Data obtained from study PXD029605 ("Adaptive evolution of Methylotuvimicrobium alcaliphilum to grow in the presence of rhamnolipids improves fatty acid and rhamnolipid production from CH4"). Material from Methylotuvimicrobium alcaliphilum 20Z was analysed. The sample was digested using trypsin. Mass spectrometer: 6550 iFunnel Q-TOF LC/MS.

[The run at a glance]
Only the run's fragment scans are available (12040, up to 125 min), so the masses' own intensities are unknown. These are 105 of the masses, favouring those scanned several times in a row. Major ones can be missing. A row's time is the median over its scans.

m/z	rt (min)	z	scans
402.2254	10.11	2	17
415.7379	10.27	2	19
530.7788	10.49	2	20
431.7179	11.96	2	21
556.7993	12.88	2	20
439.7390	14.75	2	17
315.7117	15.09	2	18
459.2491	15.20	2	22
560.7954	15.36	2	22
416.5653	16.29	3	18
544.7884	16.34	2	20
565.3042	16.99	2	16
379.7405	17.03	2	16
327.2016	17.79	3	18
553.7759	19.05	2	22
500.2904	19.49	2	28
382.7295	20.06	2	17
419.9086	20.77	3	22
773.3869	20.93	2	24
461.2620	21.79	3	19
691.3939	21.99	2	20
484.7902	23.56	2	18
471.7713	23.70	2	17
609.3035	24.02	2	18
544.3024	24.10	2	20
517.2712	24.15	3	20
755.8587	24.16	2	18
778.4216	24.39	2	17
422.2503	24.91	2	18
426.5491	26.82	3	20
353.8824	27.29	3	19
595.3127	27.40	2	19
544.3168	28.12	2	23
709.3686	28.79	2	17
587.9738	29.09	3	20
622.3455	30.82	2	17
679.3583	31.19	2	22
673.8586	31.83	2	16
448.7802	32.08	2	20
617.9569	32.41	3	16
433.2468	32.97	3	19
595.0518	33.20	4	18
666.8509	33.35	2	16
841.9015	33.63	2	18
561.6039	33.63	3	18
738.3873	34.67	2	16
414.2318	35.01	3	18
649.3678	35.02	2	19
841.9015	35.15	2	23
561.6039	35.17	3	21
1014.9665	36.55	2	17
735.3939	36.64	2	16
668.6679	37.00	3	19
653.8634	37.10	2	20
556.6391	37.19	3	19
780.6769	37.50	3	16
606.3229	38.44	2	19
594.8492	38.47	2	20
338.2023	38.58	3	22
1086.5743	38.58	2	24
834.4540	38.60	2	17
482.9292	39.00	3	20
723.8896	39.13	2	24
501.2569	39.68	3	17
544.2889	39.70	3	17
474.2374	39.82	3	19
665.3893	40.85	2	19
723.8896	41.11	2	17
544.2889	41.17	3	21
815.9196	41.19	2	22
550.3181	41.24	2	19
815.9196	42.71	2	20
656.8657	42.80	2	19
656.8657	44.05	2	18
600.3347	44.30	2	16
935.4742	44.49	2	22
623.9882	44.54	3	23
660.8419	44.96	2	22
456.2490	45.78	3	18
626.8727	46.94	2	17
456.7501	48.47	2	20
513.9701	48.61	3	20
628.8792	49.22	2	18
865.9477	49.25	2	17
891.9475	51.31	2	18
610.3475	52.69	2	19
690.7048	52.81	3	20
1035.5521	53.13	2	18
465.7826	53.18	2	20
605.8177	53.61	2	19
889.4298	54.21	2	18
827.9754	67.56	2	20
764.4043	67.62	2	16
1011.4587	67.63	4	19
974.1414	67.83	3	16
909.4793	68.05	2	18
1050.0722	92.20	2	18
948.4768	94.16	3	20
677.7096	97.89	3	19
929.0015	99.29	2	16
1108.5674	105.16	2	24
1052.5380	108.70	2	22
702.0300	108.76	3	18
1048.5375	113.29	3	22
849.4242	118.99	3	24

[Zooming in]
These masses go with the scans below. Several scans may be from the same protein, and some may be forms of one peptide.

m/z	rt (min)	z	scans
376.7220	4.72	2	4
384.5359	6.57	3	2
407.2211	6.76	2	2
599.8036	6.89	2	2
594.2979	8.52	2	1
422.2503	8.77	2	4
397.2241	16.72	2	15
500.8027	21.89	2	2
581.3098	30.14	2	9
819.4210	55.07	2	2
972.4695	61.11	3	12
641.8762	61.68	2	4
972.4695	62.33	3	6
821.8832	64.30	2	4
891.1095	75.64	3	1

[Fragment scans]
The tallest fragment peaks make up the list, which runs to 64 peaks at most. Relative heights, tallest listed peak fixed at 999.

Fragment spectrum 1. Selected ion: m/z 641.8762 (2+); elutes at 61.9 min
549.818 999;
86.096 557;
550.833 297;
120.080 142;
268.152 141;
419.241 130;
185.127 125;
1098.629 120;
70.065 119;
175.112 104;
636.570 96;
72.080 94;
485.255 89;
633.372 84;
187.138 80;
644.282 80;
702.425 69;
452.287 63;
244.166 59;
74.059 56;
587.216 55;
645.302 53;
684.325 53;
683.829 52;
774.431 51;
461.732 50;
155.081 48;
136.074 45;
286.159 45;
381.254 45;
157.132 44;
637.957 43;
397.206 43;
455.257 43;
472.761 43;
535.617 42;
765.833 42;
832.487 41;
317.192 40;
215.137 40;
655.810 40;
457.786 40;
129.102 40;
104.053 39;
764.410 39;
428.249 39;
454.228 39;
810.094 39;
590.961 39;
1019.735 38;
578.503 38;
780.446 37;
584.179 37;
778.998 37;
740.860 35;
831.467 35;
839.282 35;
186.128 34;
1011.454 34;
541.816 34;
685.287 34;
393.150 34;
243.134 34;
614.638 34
Peak annotations:
70.065 → imm(P)
86.096 → imm(L/I)
120.080 → imm(F)
155.081 → PG internal
157.132 → a_2
185.127 → b_2
215.137 → LE-CO internal
243.134 → LE internal
397.206 → PGLE internal
419.241 → y_3
452.287 → b_5
454.228 → PGLEG internal
549.818 → y_10++
633.372 → parent-NH3++
702.425 → y_6
831.467 → y_7
1098.629 → y_10
Peptide: IAPGLEGLIPFR, probability 0.90

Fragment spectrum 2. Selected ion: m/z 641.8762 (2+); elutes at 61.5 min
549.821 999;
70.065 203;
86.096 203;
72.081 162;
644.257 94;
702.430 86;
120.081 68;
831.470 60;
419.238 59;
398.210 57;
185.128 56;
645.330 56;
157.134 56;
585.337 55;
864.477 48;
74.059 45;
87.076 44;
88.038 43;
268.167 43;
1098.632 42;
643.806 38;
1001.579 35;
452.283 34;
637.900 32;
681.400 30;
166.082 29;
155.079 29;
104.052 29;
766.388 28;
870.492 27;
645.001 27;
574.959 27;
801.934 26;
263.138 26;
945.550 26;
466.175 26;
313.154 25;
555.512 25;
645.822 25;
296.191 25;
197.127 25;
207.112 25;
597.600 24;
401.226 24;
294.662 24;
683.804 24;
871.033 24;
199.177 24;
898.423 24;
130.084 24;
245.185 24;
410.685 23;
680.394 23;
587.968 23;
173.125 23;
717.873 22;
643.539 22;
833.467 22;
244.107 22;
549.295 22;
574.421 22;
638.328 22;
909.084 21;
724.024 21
Same precursor as scan 1 and at about the same time. The peaks in common include that scan's b_2, b_5, y_3, y_6, y_7, y_10 and y_10++.
Peak annotations:
70.065 → imm(P)
86.096 → imm(L/I)
120.081 → imm(F)
157.134 → a_2
185.128 → b_2
268.167 → PGL internal
419.238 → y_3
452.283 → b_5
549.821 → y_10++
585.337 → y_11++
702.430 → y_6
831.470 → y_7
1001.579 → y_9
1098.632 → y_10
Peptide: IAPGLEGLIPFR, probability 0.99

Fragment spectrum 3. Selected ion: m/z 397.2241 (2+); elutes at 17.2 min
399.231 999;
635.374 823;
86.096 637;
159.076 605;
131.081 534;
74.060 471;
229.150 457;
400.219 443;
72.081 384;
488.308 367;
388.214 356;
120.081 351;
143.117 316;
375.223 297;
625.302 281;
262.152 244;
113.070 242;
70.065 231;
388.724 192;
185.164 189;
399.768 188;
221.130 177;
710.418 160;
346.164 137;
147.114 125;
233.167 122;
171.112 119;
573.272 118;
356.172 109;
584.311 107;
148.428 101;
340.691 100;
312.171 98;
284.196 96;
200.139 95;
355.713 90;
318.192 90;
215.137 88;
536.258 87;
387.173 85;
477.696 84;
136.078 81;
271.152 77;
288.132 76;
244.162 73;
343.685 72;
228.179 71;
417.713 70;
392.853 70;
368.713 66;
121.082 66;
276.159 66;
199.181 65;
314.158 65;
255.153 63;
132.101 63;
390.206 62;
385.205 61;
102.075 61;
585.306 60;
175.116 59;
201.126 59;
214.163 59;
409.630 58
Peak annotations:
74.060 → imm(T)
86.096 → imm(L/I)
120.081 → imm(F)
131.081 → a_2
147.114 → y_1
159.076 → b_2
288.132 → b_3-H2O
318.192 → y_5++
368.713 → y_6++
375.223 → y_3
388.214 → parent-H2O++
488.308 → y_4
635.374 → y_5
Peptide: GTFLIDK, probability 0.60

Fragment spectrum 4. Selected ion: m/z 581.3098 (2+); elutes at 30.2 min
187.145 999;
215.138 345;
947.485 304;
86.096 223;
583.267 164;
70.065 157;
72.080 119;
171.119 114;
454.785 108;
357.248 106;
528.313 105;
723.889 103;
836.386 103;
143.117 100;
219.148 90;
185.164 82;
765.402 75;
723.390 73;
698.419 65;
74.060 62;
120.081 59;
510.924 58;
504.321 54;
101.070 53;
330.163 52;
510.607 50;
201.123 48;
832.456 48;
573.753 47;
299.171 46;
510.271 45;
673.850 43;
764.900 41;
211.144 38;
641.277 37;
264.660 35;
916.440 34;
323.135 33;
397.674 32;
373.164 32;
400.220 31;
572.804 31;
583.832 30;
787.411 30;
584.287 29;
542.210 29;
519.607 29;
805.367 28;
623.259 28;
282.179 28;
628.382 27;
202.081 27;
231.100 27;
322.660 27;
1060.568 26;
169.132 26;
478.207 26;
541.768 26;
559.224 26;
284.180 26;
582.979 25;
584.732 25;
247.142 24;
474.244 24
Peak annotations:
70.065 → imm(P)
72.080 → imm(V)
74.060 → a_1
86.096 → imm(L/I)
120.081 → imm(F)
187.145 → a_2
211.144 → PI internal
215.138 → b_2
219.148 → VF-CO internal
247.142 → VF internal
330.163 → b_3
357.248 → y_3
474.244 → y_8++
504.321 → y_4
542.210 → b_5-NH3
572.804 → parent-NH3++
641.277 → b_6-NH3
805.367 → b_7
832.456 → y_7
947.485 → y_8
1060.568 → y_9
Peptide: TIDNDVFPIK, probability 0.99

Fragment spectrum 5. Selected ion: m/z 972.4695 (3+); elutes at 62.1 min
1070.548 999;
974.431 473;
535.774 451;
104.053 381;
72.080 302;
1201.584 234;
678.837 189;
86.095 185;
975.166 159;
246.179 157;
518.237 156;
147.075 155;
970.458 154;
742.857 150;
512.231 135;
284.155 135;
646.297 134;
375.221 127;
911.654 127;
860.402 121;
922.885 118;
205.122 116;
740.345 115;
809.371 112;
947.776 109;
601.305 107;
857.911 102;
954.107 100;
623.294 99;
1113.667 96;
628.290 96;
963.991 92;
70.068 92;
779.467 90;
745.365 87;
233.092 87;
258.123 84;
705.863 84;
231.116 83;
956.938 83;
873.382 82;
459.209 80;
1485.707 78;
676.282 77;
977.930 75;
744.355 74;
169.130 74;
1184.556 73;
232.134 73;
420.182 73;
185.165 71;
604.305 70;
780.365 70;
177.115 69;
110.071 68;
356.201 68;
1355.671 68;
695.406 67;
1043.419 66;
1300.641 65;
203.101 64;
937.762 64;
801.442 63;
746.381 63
Peak annotations:
72.080 → imm(V)
86.095 → imm(L/I)
104.053 → imm(M)
203.101 → b_2
231.116 → MV internal
246.179 → y_2
375.221 → y_3
459.209 → MVMP internal
512.231 → PEGVE internal
518.237 → b_5
535.774 → y_10++
601.305 → y_11++
628.290 → b_7-H2O
646.297 → b_7
745.365 → b_8
801.442 → y_7
860.402 → b_9
1070.548 → b_11
1184.556 → y_11-NH3
1201.584 → y_11
1300.641 → y_12
1355.671 → b_14
Peptide: TTDVTGAVDLPEGVEMVMPGDNVNVEVK, probability 0.90

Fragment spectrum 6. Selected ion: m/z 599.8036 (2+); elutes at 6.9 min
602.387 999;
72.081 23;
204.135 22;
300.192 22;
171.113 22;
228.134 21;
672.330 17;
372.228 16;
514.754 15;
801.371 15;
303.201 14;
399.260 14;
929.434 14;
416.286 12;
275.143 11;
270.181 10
Peak annotations:
72.081 → imm(V)
171.113 → b_2
270.181 → b_3
372.228 → y_3
514.754 → y_9++
672.330 → y_6
801.371 → y_7
929.434 → y_8
Peptide: GLVQEGQDPQK, probability 0.90

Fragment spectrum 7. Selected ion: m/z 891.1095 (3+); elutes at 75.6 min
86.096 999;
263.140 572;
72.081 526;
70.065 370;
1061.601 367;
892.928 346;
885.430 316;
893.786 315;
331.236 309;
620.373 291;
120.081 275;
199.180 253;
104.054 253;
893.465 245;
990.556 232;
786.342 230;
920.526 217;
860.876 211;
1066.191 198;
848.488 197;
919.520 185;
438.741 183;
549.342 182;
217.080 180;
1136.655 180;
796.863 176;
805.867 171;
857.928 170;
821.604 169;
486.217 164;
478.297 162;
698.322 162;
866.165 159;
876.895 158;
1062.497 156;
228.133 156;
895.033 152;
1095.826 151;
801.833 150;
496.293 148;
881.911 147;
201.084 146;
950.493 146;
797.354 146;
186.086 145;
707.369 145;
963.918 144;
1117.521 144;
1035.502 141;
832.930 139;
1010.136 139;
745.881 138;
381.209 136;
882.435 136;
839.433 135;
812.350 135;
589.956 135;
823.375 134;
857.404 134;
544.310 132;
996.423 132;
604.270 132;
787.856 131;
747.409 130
Peak annotations:
72.081 → imm(V)
86.096 → imm(L/I)
120.081 → imm(F)
228.133 → IGG internal
331.236 → y_3
478.297 → y_4
486.217 → b_5
549.342 → y_5
620.373 → y_6
698.322 → b_14++
796.863 → b_16-H2O++
797.354 → b_16-NH3++
805.867 → b_16++
848.488 → y_8
876.895 → b_18++
885.430 → parent-NH3+++
919.520 → y_9
950.493 → b_9
990.556 → y_10
1061.601 → y_11
Peptide: DGVDVLHTIGGDDTNTAAADLAAFLAK, probability 0.90

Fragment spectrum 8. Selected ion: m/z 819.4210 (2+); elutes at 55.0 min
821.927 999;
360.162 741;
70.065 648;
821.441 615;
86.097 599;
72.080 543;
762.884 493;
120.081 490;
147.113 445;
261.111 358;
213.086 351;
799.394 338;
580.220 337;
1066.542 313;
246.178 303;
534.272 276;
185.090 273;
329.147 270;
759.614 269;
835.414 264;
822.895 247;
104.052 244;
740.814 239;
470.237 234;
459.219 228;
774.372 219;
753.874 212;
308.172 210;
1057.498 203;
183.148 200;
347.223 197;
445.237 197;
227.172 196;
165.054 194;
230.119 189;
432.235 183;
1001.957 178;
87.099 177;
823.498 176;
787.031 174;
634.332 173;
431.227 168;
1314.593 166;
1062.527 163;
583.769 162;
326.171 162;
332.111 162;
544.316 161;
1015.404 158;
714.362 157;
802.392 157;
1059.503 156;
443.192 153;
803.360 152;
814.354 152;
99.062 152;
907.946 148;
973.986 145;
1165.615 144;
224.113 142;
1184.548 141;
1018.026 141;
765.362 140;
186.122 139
Peak annotations:
70.065 → imm(P)
72.080 → imm(V)
86.097 → imm(L/I)
120.081 → imm(F)
147.113 → y_1
183.148 → a_2
246.178 → y_2
326.171 → b_3
347.223 → y_3
714.362 → y_12++
753.874 → y_13-H2O++
762.884 → y_13++
802.392 → b_7
1066.542 → y_9
1165.615 → y_10
Peptide: IPDFVETFNEVTVK, probability 0.99

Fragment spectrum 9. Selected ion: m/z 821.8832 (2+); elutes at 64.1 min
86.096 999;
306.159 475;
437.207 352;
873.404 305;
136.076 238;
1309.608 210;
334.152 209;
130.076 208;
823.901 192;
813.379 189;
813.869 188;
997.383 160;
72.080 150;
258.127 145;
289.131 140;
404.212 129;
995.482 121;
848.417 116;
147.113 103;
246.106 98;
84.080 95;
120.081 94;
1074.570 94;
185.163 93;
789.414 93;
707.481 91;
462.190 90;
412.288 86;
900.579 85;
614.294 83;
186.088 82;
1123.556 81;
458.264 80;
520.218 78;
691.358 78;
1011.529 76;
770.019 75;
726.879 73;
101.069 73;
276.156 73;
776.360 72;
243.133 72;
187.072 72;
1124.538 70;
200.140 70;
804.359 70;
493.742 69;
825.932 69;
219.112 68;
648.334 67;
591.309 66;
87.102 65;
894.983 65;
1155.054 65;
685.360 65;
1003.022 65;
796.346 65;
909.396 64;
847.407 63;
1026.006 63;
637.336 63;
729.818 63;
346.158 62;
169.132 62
Peak annotations:
84.080 → imm(K-NH3)
86.096 → imm(L/I)
101.069 → imm(Q)
120.081 → imm(F)
147.113 → y_1
276.156 → y_2
306.159 → a_2
334.152 → b_2
404.212 → y_4
520.218 → b_4
648.334 → y_6
813.379 → parent-NH3++
848.417 → y_8
995.482 → y_9
1123.556 → y_10
1309.608 → y_12
Peptide: WFGEQFAEMIGAEK, probability 0.99

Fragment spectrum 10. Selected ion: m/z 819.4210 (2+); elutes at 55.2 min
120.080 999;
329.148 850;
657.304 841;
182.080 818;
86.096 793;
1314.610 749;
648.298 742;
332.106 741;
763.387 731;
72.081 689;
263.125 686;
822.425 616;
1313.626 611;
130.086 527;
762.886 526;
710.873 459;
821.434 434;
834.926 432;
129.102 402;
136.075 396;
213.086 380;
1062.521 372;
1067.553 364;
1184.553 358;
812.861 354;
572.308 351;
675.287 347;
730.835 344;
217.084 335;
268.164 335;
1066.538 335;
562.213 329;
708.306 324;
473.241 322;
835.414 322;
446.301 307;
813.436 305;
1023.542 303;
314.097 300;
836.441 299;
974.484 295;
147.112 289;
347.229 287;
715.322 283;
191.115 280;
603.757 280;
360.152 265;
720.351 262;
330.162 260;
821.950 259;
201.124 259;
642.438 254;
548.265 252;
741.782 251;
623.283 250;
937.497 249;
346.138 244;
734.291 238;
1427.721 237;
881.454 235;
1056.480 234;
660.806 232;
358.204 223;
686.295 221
Same precursor as scan 8 and at about the same time. The peaks in common include scan 8's y_1, y_3, y_9 and y_13++.
Peak annotations:
72.081 → imm(V)
86.096 → imm(L/I)
120.080 → imm(F)
129.102 → y_1-H2O
130.086 → y_1-NH3
147.112 → y_1
347.229 → y_3
446.301 → y_4
473.241 → b_4
572.308 → b_5
762.886 → y_13++
763.387 → y_13++ 13C
836.441 → y_7
937.497 → y_8
1066.538 → y_9
1427.721 → y_12
Peptide: IPDFVETFNEVTVK, probability 0.99

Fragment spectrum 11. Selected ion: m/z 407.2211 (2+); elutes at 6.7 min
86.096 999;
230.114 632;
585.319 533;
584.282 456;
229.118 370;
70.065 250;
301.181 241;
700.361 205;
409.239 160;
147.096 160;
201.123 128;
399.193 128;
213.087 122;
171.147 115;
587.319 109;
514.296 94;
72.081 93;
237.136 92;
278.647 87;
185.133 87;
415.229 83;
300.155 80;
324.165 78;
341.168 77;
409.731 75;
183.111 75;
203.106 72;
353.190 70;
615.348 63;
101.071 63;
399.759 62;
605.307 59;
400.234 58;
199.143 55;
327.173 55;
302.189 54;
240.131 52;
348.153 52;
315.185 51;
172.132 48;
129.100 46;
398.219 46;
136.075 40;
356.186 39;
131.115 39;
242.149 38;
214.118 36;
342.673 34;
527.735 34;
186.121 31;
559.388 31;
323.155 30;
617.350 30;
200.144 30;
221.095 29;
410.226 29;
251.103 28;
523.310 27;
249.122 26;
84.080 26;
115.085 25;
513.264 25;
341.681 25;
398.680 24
Peak annotations:
70.065 → imm(P)
72.081 → imm(V)
84.080 → imm(K-NH3)
86.096 → imm(L/I)
129.100 → y_1-H2O
186.121 → y_2-H2O
201.123 → a_2
229.118 → b_2
300.155 → b_3
341.681 → y_7-H2O++
398.219 → parent-H2O++
415.229 → y_4
513.264 → b_5
514.296 → y_5
700.361 → y_7
Peptide: LDAVNPGK, probability 0.90

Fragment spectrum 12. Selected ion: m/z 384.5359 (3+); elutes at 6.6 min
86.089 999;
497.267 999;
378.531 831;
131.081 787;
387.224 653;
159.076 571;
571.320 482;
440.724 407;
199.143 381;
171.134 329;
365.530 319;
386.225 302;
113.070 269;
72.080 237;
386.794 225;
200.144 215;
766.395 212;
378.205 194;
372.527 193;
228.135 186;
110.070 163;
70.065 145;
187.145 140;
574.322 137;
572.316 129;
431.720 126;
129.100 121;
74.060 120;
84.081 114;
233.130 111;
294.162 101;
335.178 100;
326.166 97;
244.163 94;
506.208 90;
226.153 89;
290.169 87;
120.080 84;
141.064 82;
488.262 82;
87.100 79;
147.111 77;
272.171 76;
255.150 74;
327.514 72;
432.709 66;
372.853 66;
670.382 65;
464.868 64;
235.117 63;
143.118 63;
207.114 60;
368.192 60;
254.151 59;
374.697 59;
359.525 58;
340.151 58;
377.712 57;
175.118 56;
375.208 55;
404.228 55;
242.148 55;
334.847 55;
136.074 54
Peak annotations:
70.065 → imm(P)
74.060 → y_1++
84.081 → imm(K-NH3)
110.070 → imm(H)
120.080 → imm(F)
131.081 → a_2
141.064 → b_2-H2O
147.111 → y_1
159.076 → b_2
228.135 → IN internal
235.117 → PH internal
244.163 → a_3
254.151 → b_3-H2O
326.166 → y_5-H2O++
335.178 → y_5++
365.530 → y_9+++
368.192 → b_4-H2O
374.697 → y_6-H2O++
378.531 → parent-H2O+++
431.720 → y_7-H2O++
440.724 → y_7++
488.262 → y_8-H2O++
497.267 → y_8++
766.395 → y_6
Peptide: GTINPHTHFK, probability 0.98

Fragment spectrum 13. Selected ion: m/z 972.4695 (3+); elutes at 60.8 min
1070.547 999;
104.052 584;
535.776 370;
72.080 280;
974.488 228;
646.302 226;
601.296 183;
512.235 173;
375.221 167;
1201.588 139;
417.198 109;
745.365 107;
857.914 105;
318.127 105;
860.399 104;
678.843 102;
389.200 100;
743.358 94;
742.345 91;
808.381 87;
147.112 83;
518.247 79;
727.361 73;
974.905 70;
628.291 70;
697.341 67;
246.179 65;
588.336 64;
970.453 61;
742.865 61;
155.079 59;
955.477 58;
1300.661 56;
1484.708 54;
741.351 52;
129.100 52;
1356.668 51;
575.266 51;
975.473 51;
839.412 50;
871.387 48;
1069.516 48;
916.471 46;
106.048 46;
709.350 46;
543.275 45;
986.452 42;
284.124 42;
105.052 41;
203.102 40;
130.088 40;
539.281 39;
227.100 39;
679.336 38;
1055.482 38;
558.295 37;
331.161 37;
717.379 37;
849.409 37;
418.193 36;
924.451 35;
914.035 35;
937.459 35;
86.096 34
Same precursor as scan 5. Shared peaks include scan 5's b_9, b_11, y_2, y_3, y_10++, y_11, y_11++ and y_12.
Peak annotations:
72.080 → imm(V)
86.096 → imm(L/I)
104.052 → imm(M)
130.088 → y_1-NH3
147.112 → y_1
203.102 → b_2
227.100 → PE internal
246.179 → y_2
284.124 → PEG internal
318.127 → b_3
375.221 → y_3
389.200 → a_4
417.198 → b_4
512.235 → PEGVE internal
518.247 → b_5
535.776 → y_10++
575.266 → b_6
588.336 → y_5
601.296 → y_11++
628.291 → b_7-H2O
646.302 → b_7
717.379 → a_8
727.361 → b_8-H2O
745.365 → b_8
860.399 → b_9
916.471 → y_8
955.477 → b_10-H2O
1070.547 → b_11
1201.588 → y_11
1300.661 → y_12
1484.708 → b_15
Peptide: TTDVTGAVDLPEGVEMVMPGDNVNVEVK, probability 0.99

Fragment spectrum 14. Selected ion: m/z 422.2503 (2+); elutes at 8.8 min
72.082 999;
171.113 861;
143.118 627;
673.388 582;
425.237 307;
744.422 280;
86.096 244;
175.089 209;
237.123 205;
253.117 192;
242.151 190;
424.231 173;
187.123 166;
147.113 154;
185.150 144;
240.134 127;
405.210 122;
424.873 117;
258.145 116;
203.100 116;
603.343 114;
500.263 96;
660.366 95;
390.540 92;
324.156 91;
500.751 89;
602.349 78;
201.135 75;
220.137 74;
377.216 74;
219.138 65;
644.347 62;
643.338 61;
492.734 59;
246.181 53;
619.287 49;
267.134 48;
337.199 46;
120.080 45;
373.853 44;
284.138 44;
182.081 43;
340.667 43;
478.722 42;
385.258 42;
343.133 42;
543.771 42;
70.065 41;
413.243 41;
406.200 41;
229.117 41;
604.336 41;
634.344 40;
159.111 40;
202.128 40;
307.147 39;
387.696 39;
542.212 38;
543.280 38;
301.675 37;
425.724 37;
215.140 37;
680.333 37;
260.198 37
Peak annotations:
72.082 → imm(V)
86.096 → imm(L/I)
143.118 → a_2
147.113 → y_1
171.113 → b_2
242.151 → b_3
246.181 → y_2
301.675 → y_5++
337.199 → y_6++
413.243 → parent-H2O++
602.349 → y_5
673.388 → y_6
744.422 → y_7
Peptide: VAADQLVK, probability 0.95

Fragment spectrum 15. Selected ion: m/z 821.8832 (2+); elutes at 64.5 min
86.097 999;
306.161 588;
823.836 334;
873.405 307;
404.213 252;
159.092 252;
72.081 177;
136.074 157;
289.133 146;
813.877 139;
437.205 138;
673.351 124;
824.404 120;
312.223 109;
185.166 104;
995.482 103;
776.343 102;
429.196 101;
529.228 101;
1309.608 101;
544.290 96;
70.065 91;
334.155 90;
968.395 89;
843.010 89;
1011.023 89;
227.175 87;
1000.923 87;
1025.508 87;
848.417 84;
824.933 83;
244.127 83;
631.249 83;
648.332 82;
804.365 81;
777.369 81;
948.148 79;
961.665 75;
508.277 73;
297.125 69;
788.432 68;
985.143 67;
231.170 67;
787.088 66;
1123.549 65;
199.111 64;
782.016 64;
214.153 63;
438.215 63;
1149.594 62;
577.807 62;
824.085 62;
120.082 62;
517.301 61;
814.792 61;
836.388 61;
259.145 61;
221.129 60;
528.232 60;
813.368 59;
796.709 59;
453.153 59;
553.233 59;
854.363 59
Same precursor as scan 9 and at about the same time. Shared peaks include that scan's b_2, y_4, y_6, y_8, y_9, y_10 and y_12.
Peak annotations:
86.097 → imm(L/I)
120.082 → imm(F)
159.092 → imm(W)
306.161 → a_2
334.155 → b_2
404.213 → y_4
517.301 → y_5
631.249 → b_5-NH3
648.332 → y_6
777.369 → y_7
813.368 → parent-NH3++
848.417 → y_8
995.482 → y_9
1123.549 → y_10
1309.608 → y_12
Peptide: WFGEQFAEMIGAEK, probability 0.99

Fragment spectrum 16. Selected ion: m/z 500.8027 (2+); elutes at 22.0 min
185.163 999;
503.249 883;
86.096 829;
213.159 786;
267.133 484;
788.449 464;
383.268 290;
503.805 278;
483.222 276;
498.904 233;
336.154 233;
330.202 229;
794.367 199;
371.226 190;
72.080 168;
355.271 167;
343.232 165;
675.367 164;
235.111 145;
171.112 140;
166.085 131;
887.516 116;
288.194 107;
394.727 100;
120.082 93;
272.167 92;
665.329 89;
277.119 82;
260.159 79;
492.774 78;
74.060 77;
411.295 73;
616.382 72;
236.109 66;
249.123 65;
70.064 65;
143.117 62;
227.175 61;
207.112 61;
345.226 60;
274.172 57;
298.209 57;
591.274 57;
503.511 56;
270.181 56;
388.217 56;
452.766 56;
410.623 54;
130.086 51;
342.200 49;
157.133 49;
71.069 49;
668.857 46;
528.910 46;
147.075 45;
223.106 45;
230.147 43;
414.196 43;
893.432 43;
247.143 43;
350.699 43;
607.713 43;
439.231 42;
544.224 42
Peak annotations:
72.080 → imm(V)
86.096 → imm(L/I)
130.086 → y_1-NH3
185.163 → a_2
213.159 → b_2
394.727 → y_8++
675.367 → y_7
788.449 → y_8
887.516 → y_9
Peptide: IVIDSVGGIK, probability 0.40

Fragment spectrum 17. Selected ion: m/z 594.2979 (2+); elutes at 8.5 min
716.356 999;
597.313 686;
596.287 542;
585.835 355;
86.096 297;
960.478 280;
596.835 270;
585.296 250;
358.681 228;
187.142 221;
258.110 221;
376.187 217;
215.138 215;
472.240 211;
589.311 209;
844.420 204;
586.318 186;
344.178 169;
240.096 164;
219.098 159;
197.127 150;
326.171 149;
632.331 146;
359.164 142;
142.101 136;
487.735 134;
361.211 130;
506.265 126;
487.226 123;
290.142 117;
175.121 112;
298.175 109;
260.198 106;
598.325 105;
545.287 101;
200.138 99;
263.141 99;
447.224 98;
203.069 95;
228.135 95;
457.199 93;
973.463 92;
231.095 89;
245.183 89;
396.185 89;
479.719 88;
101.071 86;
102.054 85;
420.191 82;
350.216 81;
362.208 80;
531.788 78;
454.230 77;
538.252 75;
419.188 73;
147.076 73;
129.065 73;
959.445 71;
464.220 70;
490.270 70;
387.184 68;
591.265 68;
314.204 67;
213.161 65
Peak annotations:
86.096 → imm(L/I)
101.071 → imm(Q)
102.054 → imm(E)
175.121 → y_1
187.142 → a_2
197.127 → b_2-H2O
215.138 → b_2
290.142 → y_2
298.175 → PSL internal
326.171 → b_3-H2O
344.178 → b_3
358.681 → y_6++
419.188 → y_3
454.230 → b_4-H2O
472.240 → b_4
487.226 → y_8++
585.296 → parent-H2O++
716.356 → y_6
844.420 → y_7
973.463 → y_8
Peptide: LTEQPSLEDR, probability 0.99

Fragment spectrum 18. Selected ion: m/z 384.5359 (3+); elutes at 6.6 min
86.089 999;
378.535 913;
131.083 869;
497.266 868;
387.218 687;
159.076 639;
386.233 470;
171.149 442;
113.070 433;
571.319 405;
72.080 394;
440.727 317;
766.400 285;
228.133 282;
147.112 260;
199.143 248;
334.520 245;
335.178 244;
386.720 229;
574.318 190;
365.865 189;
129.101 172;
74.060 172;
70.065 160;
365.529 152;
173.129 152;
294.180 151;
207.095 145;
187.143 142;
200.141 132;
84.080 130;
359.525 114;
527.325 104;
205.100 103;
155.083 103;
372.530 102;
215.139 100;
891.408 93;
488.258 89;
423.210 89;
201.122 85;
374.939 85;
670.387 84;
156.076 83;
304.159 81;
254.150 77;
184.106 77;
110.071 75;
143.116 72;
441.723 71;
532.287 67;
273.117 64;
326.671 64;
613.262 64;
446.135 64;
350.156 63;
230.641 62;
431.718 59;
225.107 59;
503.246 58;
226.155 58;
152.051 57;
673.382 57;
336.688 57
Same precursor as scan 12 and at about the same time. Shared peaks include that scan's b_2, y_1, y_1++, y_5++, y_6, y_7++, y_8++ and y_9+++.
Peak annotations:
70.065 → imm(P)
74.060 → y_1++
84.080 → imm(K-NH3)
110.071 → imm(H)
129.101 → y_1-H2O
131.083 → a_2
147.112 → y_1
159.076 → b_2
254.150 → b_3-H2O
294.180 → y_2
335.178 → y_5++
365.529 → y_9+++
365.865 → y_9+++ 13C
378.535 → parent-H2O+++
431.718 → y_7-H2O++
440.727 → y_7++
488.258 → y_8-H2O++
497.266 → y_8++
503.246 → b_9++
532.287 → y_4
766.400 → y_6
Peptide: GTINPHTHFK, probability 0.99

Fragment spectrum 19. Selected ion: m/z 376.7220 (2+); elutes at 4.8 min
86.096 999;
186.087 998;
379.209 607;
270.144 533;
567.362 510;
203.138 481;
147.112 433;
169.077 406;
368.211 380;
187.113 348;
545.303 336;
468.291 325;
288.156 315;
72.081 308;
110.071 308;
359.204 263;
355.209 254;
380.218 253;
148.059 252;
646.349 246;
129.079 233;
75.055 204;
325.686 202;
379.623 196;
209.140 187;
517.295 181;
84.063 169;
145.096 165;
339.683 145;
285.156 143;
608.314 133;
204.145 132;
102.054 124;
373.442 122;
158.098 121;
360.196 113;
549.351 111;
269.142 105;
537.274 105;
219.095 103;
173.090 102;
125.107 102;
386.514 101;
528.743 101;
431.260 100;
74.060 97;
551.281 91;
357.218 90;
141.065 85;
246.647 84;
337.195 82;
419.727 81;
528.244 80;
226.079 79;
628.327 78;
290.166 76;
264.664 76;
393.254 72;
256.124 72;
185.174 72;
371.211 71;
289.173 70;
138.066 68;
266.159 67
Peak annotations:
72.081 → imm(V)
86.096 → imm(L/I)
110.071 → imm(H)
147.112 → y_1
186.087 → b_2
266.159 → y_2-H2O
285.156 → b_3
337.195 → y_3-H2O
355.209 → y_3
368.211 → parent-NH3++
468.291 → y_4
567.362 → y_5
Peptide: GQVLAHK, probability 0.90

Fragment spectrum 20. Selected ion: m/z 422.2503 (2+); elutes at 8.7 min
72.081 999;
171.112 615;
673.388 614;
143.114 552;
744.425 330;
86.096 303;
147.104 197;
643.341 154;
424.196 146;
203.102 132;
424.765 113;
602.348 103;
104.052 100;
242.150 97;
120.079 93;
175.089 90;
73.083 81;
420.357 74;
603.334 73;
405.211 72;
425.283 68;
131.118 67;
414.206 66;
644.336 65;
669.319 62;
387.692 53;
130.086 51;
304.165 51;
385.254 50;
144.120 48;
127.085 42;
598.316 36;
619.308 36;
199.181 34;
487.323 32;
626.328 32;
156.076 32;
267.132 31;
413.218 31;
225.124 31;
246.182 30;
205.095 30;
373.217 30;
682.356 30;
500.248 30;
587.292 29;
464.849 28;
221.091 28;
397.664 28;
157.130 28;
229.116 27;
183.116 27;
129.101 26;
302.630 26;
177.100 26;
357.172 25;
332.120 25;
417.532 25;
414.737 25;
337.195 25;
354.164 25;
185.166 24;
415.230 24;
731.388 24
The same precursor as scan 14 and at about the same time. Shared peaks include scan 14's b_2, b_3, y_2, y_5, y_6, y_6++ and y_7.
Peak annotations:
72.081 → imm(V)
73.083 → imm(V) 13C
86.096 → imm(L/I)
129.101 → y_1-H2O
130.086 → y_1-NH3
171.112 → b_2
242.150 → b_3
246.182 → y_2
337.195 → y_6++
357.172 → b_4
487.323 → y_4
598.316 → b_6
602.348 → y_5
673.388 → y_6
744.425 → y_7
Peptide: VAADQLVK, probability 0.99

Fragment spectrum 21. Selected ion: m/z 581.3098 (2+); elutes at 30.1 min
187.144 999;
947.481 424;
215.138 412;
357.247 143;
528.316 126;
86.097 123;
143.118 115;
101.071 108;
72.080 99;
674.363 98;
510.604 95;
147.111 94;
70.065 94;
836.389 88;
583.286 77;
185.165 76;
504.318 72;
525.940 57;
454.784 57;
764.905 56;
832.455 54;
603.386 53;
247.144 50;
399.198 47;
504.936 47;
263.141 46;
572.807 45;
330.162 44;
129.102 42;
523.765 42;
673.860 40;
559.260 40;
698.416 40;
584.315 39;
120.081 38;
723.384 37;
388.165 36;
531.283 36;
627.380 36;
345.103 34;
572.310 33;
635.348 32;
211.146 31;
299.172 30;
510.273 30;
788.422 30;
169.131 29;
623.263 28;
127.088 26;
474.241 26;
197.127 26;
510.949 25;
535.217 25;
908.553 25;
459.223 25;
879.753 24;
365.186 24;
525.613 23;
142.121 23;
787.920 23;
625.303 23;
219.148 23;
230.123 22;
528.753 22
Same precursor as scan 4 and at about the same time. Recurring here: scan 4's b_2, b_3, y_3, y_4, y_7, y_8 and y_8++.
Peak annotations:
70.065 → imm(P)
72.080 → imm(V)
86.097 → imm(L/I)
120.081 → imm(F)
129.102 → y_1-H2O
147.111 → y_1
187.144 → a_2
197.127 → b_2-H2O
215.138 → b_2
219.148 → VF-CO internal
247.144 → VF internal
330.162 → b_3
345.103 → DND internal
357.247 → y_3
459.223 → DVFP internal
474.241 → y_8++
504.318 → y_4
572.310 → parent-H2O++
572.807 → parent-NH3++
603.386 → y_5
832.455 → y_7
947.481 → y_8
Peptide: TIDNDVFPIK, probability 0.99

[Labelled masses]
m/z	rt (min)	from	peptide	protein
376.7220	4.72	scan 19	GQVLAHK	tufB
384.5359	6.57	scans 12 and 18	GTINPHTHFK	tufB
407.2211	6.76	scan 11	LDAVNPGK	pfp
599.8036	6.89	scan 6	GLVQEGQDPQK	pfp
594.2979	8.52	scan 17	LTEQPSLEDR	petB
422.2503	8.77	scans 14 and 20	VAADQLVK	pfp
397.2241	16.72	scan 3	GTFLIDK (uncertain)	tsaA, if the peptide is right
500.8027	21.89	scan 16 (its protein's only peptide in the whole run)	IVIDSVGGIK (only a guess)	Formylmethanofuran dehydrogenase subunit B (G4SVI0), if the peptide is right (rests on one peptide)
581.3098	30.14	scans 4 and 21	TIDNDVFPIK	pfp
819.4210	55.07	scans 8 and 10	IPDFVETFNEVTVK	petB
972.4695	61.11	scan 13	TTDVTGAVDLPEGVEMVMPGDNVNVEVK	tufB
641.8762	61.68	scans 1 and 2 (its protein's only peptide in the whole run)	IAPGLEGLIPFR	Uncharacterized protein (G4T278) (rests on one peptide)
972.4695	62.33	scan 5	TTDVTGAVDLPEGVEMVMPGDNVNVEVK	tufB
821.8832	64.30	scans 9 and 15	WFGEQFAEMIGAEK	pfp
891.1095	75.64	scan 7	DGVDVLHTIGGDDTNTAAADLAAFLAK	pfp

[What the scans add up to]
- Scans 4, 6, 7, 9, 11, 14, 15, 20 and 21: 6 peptides of Pyrophosphate--fructose 6-phosphate 1-phosphotransferase (pfp, G4STG9). These scans cover residues 93-138, 151-160 and 296-317 of its 409 residues.
- Scans 5, 12, 13, 18 and 19: 3 peptides of Elongation factor Tu (tufB, G4STM9). These scans cover residues 292-308 and 337-364 of its 396 residues.
- Scans 8, 10 and 17: 2 peptides of Cytochrome b (petB, G4T0P8). These scans cover residues 406-429 of its 462 residues.